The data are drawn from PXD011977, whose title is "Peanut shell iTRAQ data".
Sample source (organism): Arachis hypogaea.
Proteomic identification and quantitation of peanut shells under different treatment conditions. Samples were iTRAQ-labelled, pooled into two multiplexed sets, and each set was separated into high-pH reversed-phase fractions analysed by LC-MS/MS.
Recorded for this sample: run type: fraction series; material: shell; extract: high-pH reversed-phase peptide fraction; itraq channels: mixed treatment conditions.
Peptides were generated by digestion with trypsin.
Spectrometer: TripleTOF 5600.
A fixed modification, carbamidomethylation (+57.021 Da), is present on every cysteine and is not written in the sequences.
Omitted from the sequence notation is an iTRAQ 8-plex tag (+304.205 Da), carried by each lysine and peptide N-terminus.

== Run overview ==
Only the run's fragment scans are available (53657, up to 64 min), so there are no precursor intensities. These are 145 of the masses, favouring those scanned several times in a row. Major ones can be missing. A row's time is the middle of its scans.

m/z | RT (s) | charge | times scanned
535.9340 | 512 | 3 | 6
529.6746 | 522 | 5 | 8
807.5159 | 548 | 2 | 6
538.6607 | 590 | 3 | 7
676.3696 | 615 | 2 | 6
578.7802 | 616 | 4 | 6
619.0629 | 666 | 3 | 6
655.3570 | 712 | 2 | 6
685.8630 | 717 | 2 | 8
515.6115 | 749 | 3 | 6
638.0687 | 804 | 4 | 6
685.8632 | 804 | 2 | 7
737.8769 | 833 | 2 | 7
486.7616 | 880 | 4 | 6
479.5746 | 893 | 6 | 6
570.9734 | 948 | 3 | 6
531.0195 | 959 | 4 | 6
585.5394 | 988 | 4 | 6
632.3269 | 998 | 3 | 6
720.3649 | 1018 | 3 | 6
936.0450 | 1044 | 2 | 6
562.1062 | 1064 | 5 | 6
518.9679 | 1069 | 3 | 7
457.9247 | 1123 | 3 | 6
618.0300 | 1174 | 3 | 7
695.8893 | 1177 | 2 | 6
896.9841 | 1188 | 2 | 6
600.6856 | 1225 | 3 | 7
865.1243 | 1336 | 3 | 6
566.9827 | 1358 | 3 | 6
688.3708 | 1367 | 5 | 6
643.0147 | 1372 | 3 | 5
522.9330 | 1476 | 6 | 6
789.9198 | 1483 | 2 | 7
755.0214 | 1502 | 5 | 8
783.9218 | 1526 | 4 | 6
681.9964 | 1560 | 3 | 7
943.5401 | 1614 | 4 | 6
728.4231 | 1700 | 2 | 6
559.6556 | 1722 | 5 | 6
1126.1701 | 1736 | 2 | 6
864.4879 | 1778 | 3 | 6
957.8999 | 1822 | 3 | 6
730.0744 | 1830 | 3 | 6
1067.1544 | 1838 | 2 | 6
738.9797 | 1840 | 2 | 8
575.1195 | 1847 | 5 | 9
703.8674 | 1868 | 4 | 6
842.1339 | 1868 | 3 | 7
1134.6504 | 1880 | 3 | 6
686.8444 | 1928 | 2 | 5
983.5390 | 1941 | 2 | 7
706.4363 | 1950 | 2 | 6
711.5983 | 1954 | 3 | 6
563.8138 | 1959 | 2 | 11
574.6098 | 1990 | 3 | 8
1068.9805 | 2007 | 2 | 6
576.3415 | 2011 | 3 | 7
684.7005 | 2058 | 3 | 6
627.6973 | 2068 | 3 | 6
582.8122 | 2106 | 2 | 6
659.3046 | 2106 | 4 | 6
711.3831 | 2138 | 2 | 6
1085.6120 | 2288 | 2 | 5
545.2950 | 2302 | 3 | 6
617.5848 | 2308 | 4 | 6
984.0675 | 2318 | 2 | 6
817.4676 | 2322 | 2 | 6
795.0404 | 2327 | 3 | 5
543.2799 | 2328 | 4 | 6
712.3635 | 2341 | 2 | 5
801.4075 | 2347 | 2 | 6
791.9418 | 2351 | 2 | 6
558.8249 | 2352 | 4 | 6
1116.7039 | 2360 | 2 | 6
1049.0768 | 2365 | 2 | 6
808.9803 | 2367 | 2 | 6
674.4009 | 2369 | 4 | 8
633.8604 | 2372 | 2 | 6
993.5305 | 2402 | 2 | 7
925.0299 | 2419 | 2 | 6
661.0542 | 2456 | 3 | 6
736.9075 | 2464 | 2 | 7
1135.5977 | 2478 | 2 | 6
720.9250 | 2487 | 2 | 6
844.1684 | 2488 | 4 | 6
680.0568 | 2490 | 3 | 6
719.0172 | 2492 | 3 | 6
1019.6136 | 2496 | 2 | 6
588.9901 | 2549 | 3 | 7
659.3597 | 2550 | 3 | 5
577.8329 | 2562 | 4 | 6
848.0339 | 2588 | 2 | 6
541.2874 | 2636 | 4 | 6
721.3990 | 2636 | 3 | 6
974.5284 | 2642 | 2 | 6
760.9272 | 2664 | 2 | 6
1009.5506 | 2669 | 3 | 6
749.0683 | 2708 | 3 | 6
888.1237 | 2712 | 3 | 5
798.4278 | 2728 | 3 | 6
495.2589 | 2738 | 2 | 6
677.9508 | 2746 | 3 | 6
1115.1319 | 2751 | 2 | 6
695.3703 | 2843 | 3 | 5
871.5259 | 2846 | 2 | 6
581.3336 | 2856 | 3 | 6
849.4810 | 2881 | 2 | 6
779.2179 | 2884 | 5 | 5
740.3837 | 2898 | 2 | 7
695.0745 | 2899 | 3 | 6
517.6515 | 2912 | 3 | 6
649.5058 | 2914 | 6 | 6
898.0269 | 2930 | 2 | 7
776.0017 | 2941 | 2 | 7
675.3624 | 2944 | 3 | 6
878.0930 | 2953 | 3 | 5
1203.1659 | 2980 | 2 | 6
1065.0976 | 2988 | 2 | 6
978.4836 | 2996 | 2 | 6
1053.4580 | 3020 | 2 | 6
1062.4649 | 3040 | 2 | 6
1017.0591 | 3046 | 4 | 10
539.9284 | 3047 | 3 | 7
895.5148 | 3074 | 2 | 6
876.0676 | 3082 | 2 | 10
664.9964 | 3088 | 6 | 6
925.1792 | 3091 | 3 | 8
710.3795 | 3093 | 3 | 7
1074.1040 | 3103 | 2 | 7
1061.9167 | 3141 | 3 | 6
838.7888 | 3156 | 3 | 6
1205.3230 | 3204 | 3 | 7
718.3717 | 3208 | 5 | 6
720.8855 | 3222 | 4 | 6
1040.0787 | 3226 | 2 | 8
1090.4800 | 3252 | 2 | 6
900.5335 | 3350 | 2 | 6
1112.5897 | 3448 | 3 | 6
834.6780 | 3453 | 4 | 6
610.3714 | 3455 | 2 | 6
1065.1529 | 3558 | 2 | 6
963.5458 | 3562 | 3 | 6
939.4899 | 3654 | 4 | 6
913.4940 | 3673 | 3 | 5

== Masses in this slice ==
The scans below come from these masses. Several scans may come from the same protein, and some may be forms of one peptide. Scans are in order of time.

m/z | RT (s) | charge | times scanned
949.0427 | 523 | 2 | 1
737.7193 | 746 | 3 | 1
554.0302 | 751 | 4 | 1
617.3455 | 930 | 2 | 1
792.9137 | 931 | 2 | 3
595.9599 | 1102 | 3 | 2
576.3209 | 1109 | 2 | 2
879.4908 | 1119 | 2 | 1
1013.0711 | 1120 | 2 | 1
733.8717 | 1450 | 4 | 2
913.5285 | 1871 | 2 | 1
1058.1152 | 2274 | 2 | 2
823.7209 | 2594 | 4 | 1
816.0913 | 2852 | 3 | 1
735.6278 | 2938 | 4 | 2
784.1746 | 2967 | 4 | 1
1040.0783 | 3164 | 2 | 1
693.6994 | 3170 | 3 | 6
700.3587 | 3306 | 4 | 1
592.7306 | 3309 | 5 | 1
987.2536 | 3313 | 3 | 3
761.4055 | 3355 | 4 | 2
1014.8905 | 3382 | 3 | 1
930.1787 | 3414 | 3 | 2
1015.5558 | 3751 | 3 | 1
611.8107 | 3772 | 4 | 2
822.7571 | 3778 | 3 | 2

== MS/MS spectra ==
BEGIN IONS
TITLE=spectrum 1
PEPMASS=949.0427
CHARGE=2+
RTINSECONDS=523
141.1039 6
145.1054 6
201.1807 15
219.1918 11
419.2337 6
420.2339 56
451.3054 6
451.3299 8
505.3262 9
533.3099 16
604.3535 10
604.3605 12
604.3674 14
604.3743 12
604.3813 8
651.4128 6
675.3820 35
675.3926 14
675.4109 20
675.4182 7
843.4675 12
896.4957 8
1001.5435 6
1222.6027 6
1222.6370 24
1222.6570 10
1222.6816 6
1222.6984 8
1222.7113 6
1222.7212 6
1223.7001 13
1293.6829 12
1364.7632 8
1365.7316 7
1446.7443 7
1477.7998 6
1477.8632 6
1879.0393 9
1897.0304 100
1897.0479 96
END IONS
Best candidate: DIAAPASASASAEK (high)
Ions assigned: y6 at 896.4957 | y10 at 1222.6570 | y11 at 1293.6829 | y13 at 1477.7998 | b1 at 420.2339 | b2 at 533.3099 | b3 at 604.3605 | b4 at 675.3926 | b6 at 843.4675 | b8 at 1001.5435 | b13 at 1446.7443 | a2 at 505.3262 | prec at 1897.0304

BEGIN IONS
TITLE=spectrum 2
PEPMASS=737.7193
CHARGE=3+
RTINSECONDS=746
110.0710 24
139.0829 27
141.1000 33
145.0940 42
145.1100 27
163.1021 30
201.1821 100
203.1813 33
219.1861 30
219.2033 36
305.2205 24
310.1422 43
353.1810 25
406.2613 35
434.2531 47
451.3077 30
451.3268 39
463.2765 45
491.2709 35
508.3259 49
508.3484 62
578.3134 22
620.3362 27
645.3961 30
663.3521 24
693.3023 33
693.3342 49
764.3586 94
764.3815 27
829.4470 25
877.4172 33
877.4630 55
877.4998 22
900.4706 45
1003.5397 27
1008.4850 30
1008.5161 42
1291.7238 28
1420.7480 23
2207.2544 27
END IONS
Best candidate: EGSDAIMLSGETAHGK (very high)
Ions assigned: y1 at 451.3268 | y2 at 508.3484 | y3 at 645.3961 | y7 at 1003.5397 | b1 at 434.2531 | b2 at 491.2709 | b3 at 578.3134 | b4 at 693.3342 | b5 at 764.3815 | b6 at 877.4630 | b7 at 1008.4850 | a1 at 406.2613 | a2 at 463.2765 | imm H at 110.0710

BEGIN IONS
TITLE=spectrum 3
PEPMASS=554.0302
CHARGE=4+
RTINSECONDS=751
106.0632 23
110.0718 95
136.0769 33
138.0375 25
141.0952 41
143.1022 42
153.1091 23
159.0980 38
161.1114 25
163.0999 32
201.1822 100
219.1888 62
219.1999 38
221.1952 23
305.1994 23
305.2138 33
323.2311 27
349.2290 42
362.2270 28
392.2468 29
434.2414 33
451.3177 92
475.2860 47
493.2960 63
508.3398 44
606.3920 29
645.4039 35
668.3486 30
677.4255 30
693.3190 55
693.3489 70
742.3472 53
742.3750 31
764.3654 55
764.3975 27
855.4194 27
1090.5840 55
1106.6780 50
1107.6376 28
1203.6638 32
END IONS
Best candidate: EGSDGIM(ox)LSGETAHGK (high)
Ions assigned: y1 at 451.3177 | y2 at 508.3398 | y3 at 645.4039 | y8 at 1090.5840 | y9 at 1203.6638 | b4 at 693.3489 | imm H at 110.0718 | intact tag at 305.2138

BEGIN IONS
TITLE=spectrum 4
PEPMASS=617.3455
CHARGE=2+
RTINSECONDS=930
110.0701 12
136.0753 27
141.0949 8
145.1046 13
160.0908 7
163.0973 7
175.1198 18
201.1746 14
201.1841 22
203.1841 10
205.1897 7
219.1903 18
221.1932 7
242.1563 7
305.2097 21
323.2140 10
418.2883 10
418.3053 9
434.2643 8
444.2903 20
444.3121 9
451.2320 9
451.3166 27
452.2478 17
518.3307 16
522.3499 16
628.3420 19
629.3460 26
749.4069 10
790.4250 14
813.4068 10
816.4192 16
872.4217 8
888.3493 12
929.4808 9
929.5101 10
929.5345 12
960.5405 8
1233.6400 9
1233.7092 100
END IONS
Best candidate: IQEDLGVR (high)
Ions assigned: y1 at 175.1198 | y4 at 444.2903 | y7 at 816.4192 | b4 at 790.4250 | b6 at 960.5405 | prec at 1233.7092

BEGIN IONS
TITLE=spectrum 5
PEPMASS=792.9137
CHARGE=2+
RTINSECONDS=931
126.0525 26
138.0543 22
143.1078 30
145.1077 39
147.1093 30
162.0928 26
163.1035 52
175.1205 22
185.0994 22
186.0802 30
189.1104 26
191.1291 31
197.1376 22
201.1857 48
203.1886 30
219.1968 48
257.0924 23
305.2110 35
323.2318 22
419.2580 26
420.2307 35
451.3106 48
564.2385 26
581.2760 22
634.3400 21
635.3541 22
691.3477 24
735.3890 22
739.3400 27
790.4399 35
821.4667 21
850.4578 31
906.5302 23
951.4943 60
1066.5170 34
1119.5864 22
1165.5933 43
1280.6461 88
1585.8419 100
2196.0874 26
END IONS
Best candidate: DVDTLGVNYER (very high)
Ions assigned: y1 at 175.1205 | y4 at 581.2760 | y7 at 850.4578 | y8 at 951.4943 | y9 at 1066.5170 | y10 at 1165.5933 | b3 at 634.3400 | b4 at 735.3890 | y4-NH3 at 564.2385

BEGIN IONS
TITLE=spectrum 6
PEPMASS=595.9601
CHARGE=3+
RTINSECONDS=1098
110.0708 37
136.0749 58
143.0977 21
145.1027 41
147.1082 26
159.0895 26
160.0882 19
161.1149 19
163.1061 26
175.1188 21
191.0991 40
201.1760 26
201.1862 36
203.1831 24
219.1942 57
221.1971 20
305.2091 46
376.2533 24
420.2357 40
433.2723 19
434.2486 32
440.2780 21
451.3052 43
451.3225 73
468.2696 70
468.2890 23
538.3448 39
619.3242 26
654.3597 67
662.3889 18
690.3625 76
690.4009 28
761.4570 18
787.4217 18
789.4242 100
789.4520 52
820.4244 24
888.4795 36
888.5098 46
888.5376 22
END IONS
Best candidate: YWPSYSCSK (low)
Ions assigned: y1 at 451.3225 | y2 at 538.3448 | b1 at 468.2696 | b2 at 654.3597 | b4-H2O at 820.4244 | a1 at 440.2780 | imm Y at 136.0749 | imm W at 159.0895

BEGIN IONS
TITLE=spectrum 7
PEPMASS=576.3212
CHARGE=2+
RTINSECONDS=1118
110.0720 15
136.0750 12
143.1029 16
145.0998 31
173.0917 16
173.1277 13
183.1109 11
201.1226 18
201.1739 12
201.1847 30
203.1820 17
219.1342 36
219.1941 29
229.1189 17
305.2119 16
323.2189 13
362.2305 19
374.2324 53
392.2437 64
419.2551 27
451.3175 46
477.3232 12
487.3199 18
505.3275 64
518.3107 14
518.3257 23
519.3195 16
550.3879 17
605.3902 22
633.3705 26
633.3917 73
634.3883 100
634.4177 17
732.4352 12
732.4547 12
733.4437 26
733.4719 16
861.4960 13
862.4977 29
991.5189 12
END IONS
Best candidate: SLQVEATV as its M+1 isotope (high)
Ions assigned: y2 at 219.1342 | b1 at 392.2437 | b2 at 505.3275 | b3 at 633.3917 | b4 at 732.4547 | b5 at 861.4960 | y2-H2O at 201.1226 | b2-H2O at 487.3199 | a3 at 605.3902 | intact tag at 305.2119 | b5 iso1 at 862.4977

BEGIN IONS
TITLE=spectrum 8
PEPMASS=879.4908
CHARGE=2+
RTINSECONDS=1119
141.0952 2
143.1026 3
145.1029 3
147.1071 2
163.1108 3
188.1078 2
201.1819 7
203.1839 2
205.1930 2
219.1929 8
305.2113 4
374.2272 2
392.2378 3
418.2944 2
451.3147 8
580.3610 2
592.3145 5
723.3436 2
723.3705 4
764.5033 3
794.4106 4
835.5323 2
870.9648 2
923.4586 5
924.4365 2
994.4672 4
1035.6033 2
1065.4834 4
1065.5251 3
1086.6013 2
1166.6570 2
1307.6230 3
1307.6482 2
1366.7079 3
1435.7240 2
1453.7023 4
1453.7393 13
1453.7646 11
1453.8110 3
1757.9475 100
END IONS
Best candidate: SAEMAEAALEK (very high)
Ions assigned: y1 at 451.3147 | y2 at 580.3610 | y5 at 835.5323 | y7 at 1035.6033 | y8 at 1166.6570 | y10 at 1366.7079 | b1 at 392.2378 | b3 at 592.3145 | b4 at 723.3705 | b5 at 794.4106 | b6 at 923.4586 | b7 at 994.4672 | b8 at 1065.5251 | b10 at 1307.6482 | prec-NH3++ at 870.9648 | intact tag at 305.2113

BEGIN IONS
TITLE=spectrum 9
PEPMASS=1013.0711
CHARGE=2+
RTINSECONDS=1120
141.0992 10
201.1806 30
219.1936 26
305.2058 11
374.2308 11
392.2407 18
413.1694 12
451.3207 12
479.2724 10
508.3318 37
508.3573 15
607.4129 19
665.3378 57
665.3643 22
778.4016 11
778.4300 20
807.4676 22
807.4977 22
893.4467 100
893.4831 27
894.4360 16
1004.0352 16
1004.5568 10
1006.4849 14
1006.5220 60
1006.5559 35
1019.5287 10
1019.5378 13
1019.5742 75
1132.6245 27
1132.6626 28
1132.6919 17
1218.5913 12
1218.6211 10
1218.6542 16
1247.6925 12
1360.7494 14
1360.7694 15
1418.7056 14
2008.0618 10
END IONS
Best candidate: SSADIDLPDAEVGK (very high)
Ions assigned: y1 at 451.3207 | y2 at 508.3318 | y3 at 607.4129 | y5 at 807.4977 | y7 at 1019.5742 | y8 at 1132.6626 | y9 at 1247.6925 | y10 at 1360.7694 | b1 at 392.2407 | b2 at 479.2724 | b4 at 665.3378 | b5 at 778.4300 | b6 at 893.4467 | b7 at 1006.5220 | b9 at 1218.6211 | b11 at 1418.7056 | prec-H2O++ at 1004.0352 | prec-NH3++ at 1004.5568 | int(PDAE) at 413.1694

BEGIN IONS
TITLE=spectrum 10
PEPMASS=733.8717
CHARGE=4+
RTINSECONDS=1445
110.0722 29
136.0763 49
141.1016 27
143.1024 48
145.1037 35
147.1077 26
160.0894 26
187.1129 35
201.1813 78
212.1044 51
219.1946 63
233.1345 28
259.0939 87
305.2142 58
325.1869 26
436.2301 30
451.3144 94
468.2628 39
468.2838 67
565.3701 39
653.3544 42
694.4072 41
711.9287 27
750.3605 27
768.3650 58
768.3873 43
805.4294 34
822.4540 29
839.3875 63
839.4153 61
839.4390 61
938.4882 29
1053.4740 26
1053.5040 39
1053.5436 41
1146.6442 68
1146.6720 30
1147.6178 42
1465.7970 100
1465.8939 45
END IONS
Best candidate: YGQDATNVGDEGGFAPNIQENK (high)
Ions assigned: y1 at 451.3144 | y2 at 565.3701 | y3 at 694.4072 | y4 at 822.4540 | y7 at 1146.6442 | b1 at 468.2838 | b3 at 653.3544 | b4 at 768.3873 | b5 at 839.4153 | y4-NH3 at 805.4294 | b4-H2O at 750.3605 | int(PNI) at 325.1869 | imm Y at 136.0763 | intact tag at 305.2142

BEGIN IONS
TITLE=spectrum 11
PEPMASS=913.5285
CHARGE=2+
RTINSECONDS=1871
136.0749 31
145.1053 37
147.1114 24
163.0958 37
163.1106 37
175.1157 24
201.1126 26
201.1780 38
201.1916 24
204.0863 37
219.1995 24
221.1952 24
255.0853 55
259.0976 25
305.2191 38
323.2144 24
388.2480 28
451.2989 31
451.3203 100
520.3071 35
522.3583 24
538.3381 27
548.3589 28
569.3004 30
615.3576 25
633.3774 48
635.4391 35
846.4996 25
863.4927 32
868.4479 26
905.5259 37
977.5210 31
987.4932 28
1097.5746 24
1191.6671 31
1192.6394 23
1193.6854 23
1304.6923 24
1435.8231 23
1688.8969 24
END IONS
Best candidate: TNIVNMVDIAK (very high)
Ions assigned: y1 at 451.3203 | y2 at 522.3583 | y3 at 635.4391 | y8 at 1193.6854 | b2 at 520.3071 | b3 at 633.3774 | b5 at 846.4996 | b6 at 977.5210

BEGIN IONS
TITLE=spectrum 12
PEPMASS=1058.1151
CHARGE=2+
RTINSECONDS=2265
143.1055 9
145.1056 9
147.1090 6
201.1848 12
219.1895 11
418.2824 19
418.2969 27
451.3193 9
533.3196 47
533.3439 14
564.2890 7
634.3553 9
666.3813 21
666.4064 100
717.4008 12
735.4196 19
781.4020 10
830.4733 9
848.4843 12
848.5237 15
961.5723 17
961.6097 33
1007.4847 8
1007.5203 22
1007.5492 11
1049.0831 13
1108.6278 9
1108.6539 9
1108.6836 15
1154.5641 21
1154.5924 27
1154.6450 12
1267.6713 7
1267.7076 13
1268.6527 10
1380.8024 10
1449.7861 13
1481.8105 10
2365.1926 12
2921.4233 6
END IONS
Best candidate: LDTTIIFPEDHLLQR (very high)
Ions assigned: y5 at 666.4064 | y8 at 1007.5203 | y9 at 1154.5924 | y10 at 1267.6713 | y10++ at 634.3553 | y12 at 1481.8105 | b1 at 418.2969 | b2 at 533.3196 | b4 at 735.4196 | b6 at 961.5723 | b7 at 1108.6539 | b10 at 1449.7861 | b4-H2O at 717.4008 | prec-H2O++ at 1049.0831

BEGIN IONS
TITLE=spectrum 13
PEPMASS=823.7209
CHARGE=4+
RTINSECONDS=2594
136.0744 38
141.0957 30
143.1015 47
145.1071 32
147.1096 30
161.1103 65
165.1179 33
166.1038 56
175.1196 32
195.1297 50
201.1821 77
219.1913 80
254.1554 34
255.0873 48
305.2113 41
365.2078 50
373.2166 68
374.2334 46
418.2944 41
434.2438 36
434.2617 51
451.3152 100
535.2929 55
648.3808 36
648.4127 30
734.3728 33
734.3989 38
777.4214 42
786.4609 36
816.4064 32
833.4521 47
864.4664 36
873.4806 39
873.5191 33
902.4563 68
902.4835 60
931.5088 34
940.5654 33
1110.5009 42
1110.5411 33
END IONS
Best candidate: LGDGSVVEADTVIVGIGAKPAVSPFER (low)
Ions assigned: y1 at 175.1196 | y6 at 734.3728 | y8 at 902.4835 | b1 at 418.2944 | b5 at 734.3989 | b6 at 833.4521 | intact tag at 305.2113

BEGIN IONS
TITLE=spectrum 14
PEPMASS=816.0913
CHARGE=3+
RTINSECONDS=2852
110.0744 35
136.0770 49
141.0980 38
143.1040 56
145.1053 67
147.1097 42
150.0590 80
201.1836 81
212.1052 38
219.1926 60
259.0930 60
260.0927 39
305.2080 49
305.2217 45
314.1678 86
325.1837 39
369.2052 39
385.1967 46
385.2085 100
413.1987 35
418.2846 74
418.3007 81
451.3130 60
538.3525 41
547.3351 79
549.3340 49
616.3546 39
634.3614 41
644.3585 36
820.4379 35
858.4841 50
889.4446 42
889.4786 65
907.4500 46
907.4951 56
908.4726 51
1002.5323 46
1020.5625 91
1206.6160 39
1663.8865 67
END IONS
Best candidate: IESADSIPNLHSIITASDGAM (high)
Ions assigned: y1 at 150.0590 | b1 at 418.3007 | b2 at 547.3351 | b3 at 634.3614 | b5 at 820.4379 | b6 at 907.4500 | b7 at 1020.5625 | b3-H2O at 616.3546 | b6-H2O at 889.4446 | b7-H2O at 1002.5323 | b13-H2O at 1663.8865 | b14-NH3++ at 889.4786

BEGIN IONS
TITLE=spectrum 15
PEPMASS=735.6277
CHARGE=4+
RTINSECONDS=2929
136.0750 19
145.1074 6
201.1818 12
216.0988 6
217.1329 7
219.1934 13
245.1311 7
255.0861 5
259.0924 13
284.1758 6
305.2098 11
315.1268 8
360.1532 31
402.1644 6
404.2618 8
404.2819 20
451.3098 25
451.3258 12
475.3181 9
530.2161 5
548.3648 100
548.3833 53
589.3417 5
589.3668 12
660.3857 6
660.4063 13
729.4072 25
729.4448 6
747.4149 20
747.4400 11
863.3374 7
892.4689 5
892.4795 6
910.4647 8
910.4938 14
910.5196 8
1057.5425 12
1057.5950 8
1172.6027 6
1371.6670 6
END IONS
Best candidate: none found

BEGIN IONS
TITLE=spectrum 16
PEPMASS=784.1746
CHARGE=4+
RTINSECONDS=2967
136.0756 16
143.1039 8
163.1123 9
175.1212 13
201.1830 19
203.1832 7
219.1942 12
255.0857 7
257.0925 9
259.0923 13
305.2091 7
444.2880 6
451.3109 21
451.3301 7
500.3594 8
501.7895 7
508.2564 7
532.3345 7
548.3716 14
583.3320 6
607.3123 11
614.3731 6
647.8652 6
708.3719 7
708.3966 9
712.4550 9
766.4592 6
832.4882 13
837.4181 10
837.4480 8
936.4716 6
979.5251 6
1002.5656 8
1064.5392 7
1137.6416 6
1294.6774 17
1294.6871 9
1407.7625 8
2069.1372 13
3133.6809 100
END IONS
Best candidate: RLEELGYELKDDQVESLFWR (high)
Ions assigned: y1 at 175.1212 | y3 at 508.2564 | y5 at 708.3719 | y6 at 837.4181 | y7 at 936.4716 | y8 at 1064.5392 | b4 at 832.4882 | b6 at 1002.5656 | b6++ at 501.7895 | b7++ at 583.3320 | b8 at 1294.6871 | b9 at 1407.7625 | imm Y at 136.0756 | intact tag at 305.2091

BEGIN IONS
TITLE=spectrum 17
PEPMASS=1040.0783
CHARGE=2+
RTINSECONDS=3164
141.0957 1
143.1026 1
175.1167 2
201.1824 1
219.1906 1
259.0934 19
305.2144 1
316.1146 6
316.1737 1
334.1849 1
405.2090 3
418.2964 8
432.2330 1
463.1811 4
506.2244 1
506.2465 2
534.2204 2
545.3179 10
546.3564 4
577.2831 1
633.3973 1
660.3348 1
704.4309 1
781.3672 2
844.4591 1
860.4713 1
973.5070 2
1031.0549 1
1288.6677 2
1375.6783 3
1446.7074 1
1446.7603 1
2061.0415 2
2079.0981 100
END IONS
Best candidate: LQSASSVEEALDIAWR (very high)
Ions assigned: y1 at 175.1167 | y3 at 432.2330 | y4 at 545.3179 | y5 at 660.3348 | y7 at 844.4591 | y8 at 973.5070 | y11 at 1288.6677 | y12 at 1375.6783 | y13 at 1446.7074 | b1 at 418.2964 | b2 at 546.3564 | b3 at 633.3973 | b4 at 704.4309 | b6-H2O at 860.4713 | prec-H2O++ at 1031.0549 | prec at 2079.0981 | intact tag at 305.2144

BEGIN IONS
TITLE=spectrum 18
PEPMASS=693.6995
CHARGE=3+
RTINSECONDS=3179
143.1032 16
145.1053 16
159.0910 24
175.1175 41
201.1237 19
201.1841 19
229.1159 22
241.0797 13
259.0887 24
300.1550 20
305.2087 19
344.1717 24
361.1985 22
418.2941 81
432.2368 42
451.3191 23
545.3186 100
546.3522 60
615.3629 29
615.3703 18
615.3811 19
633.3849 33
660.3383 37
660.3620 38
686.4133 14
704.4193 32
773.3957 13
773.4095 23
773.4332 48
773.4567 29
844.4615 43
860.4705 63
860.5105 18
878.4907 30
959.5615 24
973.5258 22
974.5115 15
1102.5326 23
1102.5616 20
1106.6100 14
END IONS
Same neutral mass as scan 17, at another charge and at about the same time. The peaks in common include scan 17's b3, b4, y1, y3, y4, y5, y7 and y8.
Best candidate: LQSASSVEEALDIAWR (very high)
Ions assigned: y1 at 175.1175 | y2 at 361.1985 | y3 at 432.2368 | y4 at 545.3186 | y5 at 660.3383 | y6 at 773.4332 | y7 at 844.4615 | y8 at 973.5258 | y9 at 1102.5616 | b1 at 418.2941 | b2 at 546.3522 | b3 at 633.3849 | b4 at 704.4193 | b6 at 878.4907 | b8 at 1106.6100 | y2-NH3 at 344.1717 | b3-H2O at 615.3811 | b4-H2O at 686.4133 | b5-H2O at 773.4567 | b6-H2O at 860.4705 | b7-H2O at 959.5615 | int(VE-CO) at 201.1237 | int(VE) at 229.1159 | int(ALD) at 300.1550 | imm W at 159.0910

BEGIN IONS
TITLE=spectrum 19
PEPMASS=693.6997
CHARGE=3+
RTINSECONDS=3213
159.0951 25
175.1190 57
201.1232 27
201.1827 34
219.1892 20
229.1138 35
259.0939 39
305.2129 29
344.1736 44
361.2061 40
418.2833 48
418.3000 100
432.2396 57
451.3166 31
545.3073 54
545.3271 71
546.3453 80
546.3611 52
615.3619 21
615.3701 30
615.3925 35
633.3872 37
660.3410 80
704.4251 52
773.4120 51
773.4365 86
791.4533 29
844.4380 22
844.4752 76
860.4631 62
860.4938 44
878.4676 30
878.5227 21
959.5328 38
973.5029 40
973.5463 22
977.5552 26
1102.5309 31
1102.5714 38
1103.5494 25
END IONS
Same precursor as scan 18. Shared peaks include scan 18's b4, y1, y3, y4, y5, y6, y7 and y9.
Best candidate: LQSASSVEEALDIAWR (very high)
Ions assigned: y1 at 175.1190 | y3 at 432.2396 | y4 at 545.3271 | y5 at 660.3410 | y6 at 773.4365 | y7 at 844.4752 | y8 at 973.5029 | y9 at 1102.5714 | b1 at 418.3000 | b2 at 546.3611 | b3 at 633.3872 | b4 at 704.4251 | b5 at 791.4533 | b7 at 977.5552 | y2-NH3 at 344.1736 | b3-H2O at 615.3701 | b6-H2O at 860.4631 | b7-H2O at 959.5328 | int(EE) at 259.0939 | intact tag at 305.2129

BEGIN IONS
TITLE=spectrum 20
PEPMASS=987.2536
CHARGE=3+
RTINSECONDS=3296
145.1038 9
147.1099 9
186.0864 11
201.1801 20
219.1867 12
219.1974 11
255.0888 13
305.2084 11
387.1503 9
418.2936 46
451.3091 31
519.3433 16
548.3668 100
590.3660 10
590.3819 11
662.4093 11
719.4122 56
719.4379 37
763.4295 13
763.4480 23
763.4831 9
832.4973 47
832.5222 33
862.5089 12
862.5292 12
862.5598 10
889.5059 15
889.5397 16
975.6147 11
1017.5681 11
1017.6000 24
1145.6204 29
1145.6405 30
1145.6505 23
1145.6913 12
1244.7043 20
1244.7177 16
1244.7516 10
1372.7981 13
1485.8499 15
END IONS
Best candidate: LTAEIGQQVQIVGDDLLVTNPK (very high)
Ions assigned: y2 at 548.3668 | y3 at 662.4093 | y4 at 763.4480 | y5 at 862.5292 | y6 at 975.6147 | b1 at 418.2936 | b2 at 519.3433 | b3 at 590.3819 | b4 at 719.4122 | b5 at 832.4973 | b6 at 889.5397 | b7 at 1017.6000 | b8 at 1145.6505 | b9 at 1244.7177 | b10 at 1372.7981 | b11 at 1485.8499 | int(GQ) at 186.0864 | int(VGDD) at 387.1503

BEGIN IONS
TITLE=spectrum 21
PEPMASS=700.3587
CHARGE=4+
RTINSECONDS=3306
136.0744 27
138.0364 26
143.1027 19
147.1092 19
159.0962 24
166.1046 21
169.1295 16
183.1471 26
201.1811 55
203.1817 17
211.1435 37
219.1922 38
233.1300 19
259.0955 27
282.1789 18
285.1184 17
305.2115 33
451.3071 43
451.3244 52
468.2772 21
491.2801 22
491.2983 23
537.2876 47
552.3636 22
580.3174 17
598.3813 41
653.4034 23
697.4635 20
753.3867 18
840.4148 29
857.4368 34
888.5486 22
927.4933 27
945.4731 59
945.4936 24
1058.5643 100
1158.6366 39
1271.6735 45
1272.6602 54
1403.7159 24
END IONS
Best candidate: WFN(deam)SITEEYGSAINEVTTK (moderate)
Ions assigned: y1 at 451.3244 | y2 at 552.3636 | y3 at 653.4034 | b1 at 491.2983 | b3 at 753.3867 | b4 at 840.4148 | imm Y at 136.0744 | intact tag at 305.2115

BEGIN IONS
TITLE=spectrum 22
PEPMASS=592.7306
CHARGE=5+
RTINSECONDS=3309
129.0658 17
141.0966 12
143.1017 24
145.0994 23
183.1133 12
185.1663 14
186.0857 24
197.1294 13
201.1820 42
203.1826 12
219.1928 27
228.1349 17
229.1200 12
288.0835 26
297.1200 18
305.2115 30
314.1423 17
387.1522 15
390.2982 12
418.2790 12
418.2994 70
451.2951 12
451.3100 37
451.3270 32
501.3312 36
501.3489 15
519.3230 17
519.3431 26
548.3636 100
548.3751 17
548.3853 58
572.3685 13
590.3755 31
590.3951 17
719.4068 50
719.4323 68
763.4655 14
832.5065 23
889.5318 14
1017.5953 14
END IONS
Same neutral mass as scan 20, at another charge and at about the same time. The peaks in common include scan 20's b1, b2, b3, b5, b6, b7, y2 and y4.
Best candidate: LTAEIGQQVQIVGDDLLVTNPK (high)
Ions assigned: y1 at 451.3100 | y2 at 548.3751 | y4 at 763.4655 | b1 at 418.2994 | b2 at 519.3431 | b3 at 590.3755 | b4 at 719.4323 | b5 at 832.5065 | b6 at 889.5318 | b7 at 1017.5953 | b2-H2O at 501.3312 | b3-H2O at 572.3685 | a1 at 390.2982 | int(GDD) at 288.0835 | int(VGDD) at 387.1522 | intact tag at 305.2115

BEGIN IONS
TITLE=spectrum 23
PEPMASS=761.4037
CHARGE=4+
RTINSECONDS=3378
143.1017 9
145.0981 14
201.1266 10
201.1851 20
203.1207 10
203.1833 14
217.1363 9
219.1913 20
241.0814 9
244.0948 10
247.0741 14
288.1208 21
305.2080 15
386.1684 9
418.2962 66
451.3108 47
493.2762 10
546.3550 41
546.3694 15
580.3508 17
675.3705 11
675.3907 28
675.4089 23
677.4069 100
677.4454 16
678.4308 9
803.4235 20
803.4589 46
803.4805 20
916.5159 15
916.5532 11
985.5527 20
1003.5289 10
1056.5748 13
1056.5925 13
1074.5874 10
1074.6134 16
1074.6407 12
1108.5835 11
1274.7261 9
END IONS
Best candidate: IQEQLSAVTADMVMLSTNEPEK (very high)
Ions assigned: y1 at 451.3108 | y2 at 580.3508 | y3 at 677.4069 | y7 at 1108.5835 | b1 at 418.2962 | b2 at 546.3550 | b3 at 675.3907 | b4 at 803.4589 | b5 at 916.5532 | b7 at 1074.6134 | b9 at 1274.7261 | y6-H2O at 1003.5289 | b6-H2O at 985.5527 | b7-H2O at 1056.5925 | int(NE) at 244.0948 | int(DM) at 247.0741 | int(TAD) at 288.1208 | int(QEQ) at 386.1684

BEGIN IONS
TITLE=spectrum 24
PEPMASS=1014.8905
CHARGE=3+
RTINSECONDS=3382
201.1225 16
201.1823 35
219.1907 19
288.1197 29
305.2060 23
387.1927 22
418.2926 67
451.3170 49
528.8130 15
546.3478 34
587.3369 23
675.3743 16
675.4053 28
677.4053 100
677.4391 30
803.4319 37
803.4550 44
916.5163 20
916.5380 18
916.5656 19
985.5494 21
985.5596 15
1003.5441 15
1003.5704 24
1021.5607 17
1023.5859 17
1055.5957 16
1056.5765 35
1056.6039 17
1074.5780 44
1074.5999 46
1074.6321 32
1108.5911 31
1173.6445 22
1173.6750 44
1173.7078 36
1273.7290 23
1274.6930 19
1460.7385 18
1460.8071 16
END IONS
Same neutral mass as scan 23, in a different charge state and at about the same time. Shared peaks include scan 23's b2, b3, b4, b5, b7, y1, y3 and y7.
Best candidate: IQEQLSAVTADMVMLSTNEPEK (very high)
Ions assigned: y1 at 451.3170 | y3 at 677.4053 | y6 at 1021.5607 | y7 at 1108.5911 | b1 at 418.2926 | b2 at 546.3478 | b3 at 675.4053 | b4 at 803.4550 | b5 at 916.5380 | b6 at 1003.5704 | b7 at 1074.5999 | b8 at 1173.6750 | b11 at 1460.8071 | y6-H2O at 1003.5441 | b6-H2O at 985.5596 | b7-H2O at 1056.6039 | int(LS) at 201.1225 | int(TAD) at 288.1197

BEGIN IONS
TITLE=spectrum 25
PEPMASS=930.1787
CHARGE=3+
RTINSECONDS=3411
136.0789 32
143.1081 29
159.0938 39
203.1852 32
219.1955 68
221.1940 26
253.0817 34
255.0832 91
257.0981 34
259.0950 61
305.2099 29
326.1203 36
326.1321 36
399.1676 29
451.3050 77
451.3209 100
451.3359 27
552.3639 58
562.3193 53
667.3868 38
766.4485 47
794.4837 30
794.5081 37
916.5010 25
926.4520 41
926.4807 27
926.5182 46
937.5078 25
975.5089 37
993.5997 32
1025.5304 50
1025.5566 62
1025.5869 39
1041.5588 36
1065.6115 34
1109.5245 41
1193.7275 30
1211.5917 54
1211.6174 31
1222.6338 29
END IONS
Best candidate: TLDYEVWLGDVSIGAAELTK (high)
Ions assigned: y1 at 451.3209 | y2 at 552.3639 | y4 at 794.4837 | y7 at 993.5997 | y9 at 1193.7275 | b5 at 926.4807 | b6 at 1025.5566 | b7 at 1211.6174 | imm W at 159.0938

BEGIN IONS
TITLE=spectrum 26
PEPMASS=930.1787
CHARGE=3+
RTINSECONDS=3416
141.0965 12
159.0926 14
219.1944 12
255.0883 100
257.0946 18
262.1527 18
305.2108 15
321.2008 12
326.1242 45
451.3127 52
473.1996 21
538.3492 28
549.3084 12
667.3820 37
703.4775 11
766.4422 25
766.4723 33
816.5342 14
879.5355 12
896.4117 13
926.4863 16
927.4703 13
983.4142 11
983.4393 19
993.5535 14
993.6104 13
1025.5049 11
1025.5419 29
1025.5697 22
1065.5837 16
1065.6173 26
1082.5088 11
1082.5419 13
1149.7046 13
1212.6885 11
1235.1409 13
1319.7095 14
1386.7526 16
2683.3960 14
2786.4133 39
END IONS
Same precursor as scan 25 and at about the same time. The peaks in common include that scan's b5, b6 and y1.
Best candidate: TLDYEVWLGDVSIGAAELTK (low)
Ions assigned: y1 at 451.3127 | b5 at 926.4863 | b6 at 1025.5419 | imm W at 159.0926 | intact tag at 305.2108

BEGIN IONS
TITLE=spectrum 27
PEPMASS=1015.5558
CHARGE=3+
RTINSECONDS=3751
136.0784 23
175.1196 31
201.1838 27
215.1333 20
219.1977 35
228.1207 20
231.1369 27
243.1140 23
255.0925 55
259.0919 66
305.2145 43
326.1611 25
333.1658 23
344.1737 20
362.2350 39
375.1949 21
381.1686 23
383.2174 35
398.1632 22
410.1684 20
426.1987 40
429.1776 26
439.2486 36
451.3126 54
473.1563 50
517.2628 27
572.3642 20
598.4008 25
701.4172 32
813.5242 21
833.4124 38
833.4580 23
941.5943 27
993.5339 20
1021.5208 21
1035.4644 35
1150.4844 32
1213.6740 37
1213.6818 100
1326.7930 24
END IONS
Best candidate: GPIQIQSNALAALEAIDSDVAEEVMR (high)
Ions assigned: y1 at 175.1196 | y7 at 833.4124 | y9 at 1035.4644 | y10 at 1150.4844 | b1 at 362.2350 | b3 at 572.3642 | b5 at 813.5242 | b9 at 1213.6818 | b10 at 1326.7930 | intact tag at 305.2145

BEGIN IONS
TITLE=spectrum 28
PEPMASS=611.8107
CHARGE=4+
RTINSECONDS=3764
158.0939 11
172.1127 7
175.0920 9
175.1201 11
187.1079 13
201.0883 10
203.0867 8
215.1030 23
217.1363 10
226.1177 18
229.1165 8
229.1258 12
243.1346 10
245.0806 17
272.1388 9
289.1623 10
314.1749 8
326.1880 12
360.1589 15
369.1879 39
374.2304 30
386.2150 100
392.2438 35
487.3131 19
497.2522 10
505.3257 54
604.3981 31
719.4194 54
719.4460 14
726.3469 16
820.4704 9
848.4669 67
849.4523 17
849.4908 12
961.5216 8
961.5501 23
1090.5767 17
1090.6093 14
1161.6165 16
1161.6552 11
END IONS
Best candidate: SIVDELEAMLDVVDPQPGGR (very high)
Ions assigned: y1 at 175.1201 | y3 at 289.1623 | y4 at 386.2150 | y7 at 726.3469 | b1 at 392.2438 | b2 at 505.3257 | b3 at 604.3981 | b4 at 719.4194 | b5 at 848.4669 | b6 at 961.5501 | b7 at 1090.6093 | b8 at 1161.6165 | y1-NH3 at 158.0939 | y3-NH3 at 272.1388 | y4-NH3 at 369.1879 | y5-NH3 at 497.2522 | b2-H2O at 487.3131 | a5 at 820.4704 | int(VD-CO) at 187.1079 | int(EA) at 201.0883 | int(AM) at 203.0867 | int(VD) at 215.1030 | int(PQ) at 226.1177 | int(LD) at 229.1165 | int(EL) at 243.1346 | int(MLD) at 360.1589

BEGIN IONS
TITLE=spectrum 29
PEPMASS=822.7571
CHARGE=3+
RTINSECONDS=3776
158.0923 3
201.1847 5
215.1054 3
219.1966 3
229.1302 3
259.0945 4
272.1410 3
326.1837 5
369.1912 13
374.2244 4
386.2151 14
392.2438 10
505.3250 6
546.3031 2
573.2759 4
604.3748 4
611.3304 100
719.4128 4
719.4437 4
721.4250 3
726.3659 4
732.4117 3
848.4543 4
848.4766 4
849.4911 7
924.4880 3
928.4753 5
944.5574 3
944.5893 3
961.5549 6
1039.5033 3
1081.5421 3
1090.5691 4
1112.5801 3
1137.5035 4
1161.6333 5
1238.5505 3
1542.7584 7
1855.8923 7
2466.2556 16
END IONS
Relative to scan 28, this peptide measures about 22.04 Da heavier. Shared peaks include that scan's b1, b2, b4, b5, b6 and y4.
Best candidate: SIVDELEAMLDVVDPQPGGR + a sodium ion in place of a proton (+21.982 Da) (site open) (high)
Ions assigned: y4 at 386.2151 | y6 at 611.3304 | y7 at 726.3659 | y9 at 924.4880 | y10 at 1039.5033 | b1 at 392.2438 | b2 at 505.3250 | b4 at 719.4128 | b5 at 848.4766 | b6 at 961.5549 | b7 at 1112.5801 | b11 at 1542.7584 | b14 at 1855.8923 | y1-NH3 at 158.0923 | y4-NH3 at 369.1912 | prec at 2466.2556

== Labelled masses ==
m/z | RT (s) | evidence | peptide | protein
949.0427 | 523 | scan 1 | DIAAPASASASAEK | 2-isopropylmalate synthase (A0A444XTV0)
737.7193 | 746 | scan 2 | EGSDAIMLSGETAHGK | Pyruvate kinase (A0A444YX87)
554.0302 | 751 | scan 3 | EGSDGIM(ox)LSGETAHGK | a variant or close relative of Pyruvate kinase (A0A444YX87)
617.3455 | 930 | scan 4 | IQEDLGVR | glutamate--tRNA ligase (A0A445BLF5)
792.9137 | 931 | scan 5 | DVDTLGVNYER | glutamate--tRNA ligase (A0A445BLF5)
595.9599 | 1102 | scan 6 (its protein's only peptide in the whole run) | YWPSYSCSK (uncertain) | Cytochrome b561 and DOMON domain-containing protein (A0A445EI74), if the peptide is right (rests on one peptide)
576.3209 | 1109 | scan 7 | SLQVEATV as its M+1 isotope | monodehydroascorbate reductase (NADH) (A0A444ZZ66)
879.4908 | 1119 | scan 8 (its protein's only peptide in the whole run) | SAEMAEAALEK | Uncharacterized protein (A0A444Y998) (rests on one peptide)
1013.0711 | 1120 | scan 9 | SSADIDLPDAEVGK | glutamate--tRNA ligase (A0A445BLF5)
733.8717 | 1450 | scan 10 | YGQDATNVGDEGGFAPNIQENK | phosphopyruvate hydratase (A0A444YY24)
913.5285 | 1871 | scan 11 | TNIVNMVDIAK | Methionyl-tRNA formyltransferase (A0A444YZ54)
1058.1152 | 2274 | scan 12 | LDTTIIFPEDHLLQR | monodehydroascorbate reductase (NADH) (A0A444ZZ66)
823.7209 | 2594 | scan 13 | LGDGSVVEADTVIVGIGAKPAVSPFER (uncertain) | monodehydroascorbate reductase (NADH) (A0A444ZZ66), if the peptide is right
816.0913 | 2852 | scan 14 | IESADSIPNLHSIITASDGAM | Pyruvate kinase (A0A444YX87)
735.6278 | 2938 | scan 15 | no label | -
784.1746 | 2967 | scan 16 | RLEELGYELKDDQVESLFWR | a variant or close relative of 2-isopropylmalate synthase (A0A444XTV0)
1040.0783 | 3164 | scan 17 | LQSASSVEEALDIAWR | monodehydroascorbate reductase (NADH) (A0A444ZZ66)
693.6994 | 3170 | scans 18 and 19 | LQSASSVEEALDIAWR | monodehydroascorbate reductase (NADH) (A0A444ZZ66)
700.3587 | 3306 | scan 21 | WFN(deam)SITEEYGSAINEVTTK (uncertain) | glutamate--tRNA ligase (A0A445BLF5), if the peptide is right
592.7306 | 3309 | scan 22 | LTAEIGQQVQIVGDDLLVTNPK | phosphopyruvate hydratase (A0A444YY24)
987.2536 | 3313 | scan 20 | LTAEIGQQVQIVGDDLLVTNPK | phosphopyruvate hydratase (A0A444YY24)
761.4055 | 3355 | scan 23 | IQEQLSAVTADMVMLSTNEPEK | Methionyl-tRNA formyltransferase (A0A444YZ54)
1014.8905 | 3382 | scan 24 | IQEQLSAVTADMVMLSTNEPEK | Methionyl-tRNA formyltransferase (A0A444YZ54)
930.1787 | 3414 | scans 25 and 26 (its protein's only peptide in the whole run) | TLDYEVWLGDVSIGAAELTK | Water stress and hypersensitive response domain-containing protein (A0A445C427) (rests on one peptide)
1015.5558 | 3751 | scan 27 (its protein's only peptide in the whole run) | GPIQIQSNALAALEAIDSDVAEEVMR | Zeaxanthin epoxidase, chloroplastic (A0A445AQE0) (rests on one peptide)
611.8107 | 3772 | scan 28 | SIVDELEAMLDVVDPQPGGR | BAG domain-containing protein (A0A445A6Q1)
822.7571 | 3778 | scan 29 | SIVDELEAMLDVVDPQPGGR with a sodium ion in place of a proton (+21.982 Da); the site is not settled | BAG domain-containing protein (A0A445A6Q1)

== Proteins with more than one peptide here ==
- Scans 1 and 16: 2 peptides of 2-isopropylmalate synthase (Ahy_B09g099473, A0A444XTV0) or of its close relatives.
- Scans 2, 3 and 14: 3 peptides of Pyruvate kinase (Ahy_B05g073874, A0A444YX87) or of its close relatives.
- Scans 4, 5 and 9: 3 peptides of glutamate--tRNA ligase (Ahy_A09g045063, A0A445BLF5). These scans cover residues 791-804, 862-872 and 1016-1023 of its 1311 residues. Scan 21 may belong here too.
- Scans 7, 12, 17, 18 and 19: 3 peptides of monodehydroascorbate reductase (NADH) (Ahy_B03g064228, A0A444ZZ66). These scans cover residues 240-254 and 474-497 of its 497 residues. Scan 13 may belong here too.
- Scans 10, 20 and 22: 2 peptides of phosphopyruvate hydratase (Ahy_B05g074162, A0A444YY24). These scans cover residues 205-226 and 315-336 of its 445 residues.
- Scans 11, 23 and 24: 2 peptides of Methionyl-tRNA formyltransferase (Ahy_B05g074422, A0A444YZ54). These scans cover residues 211-232 and 616-626 of its 1098 residues.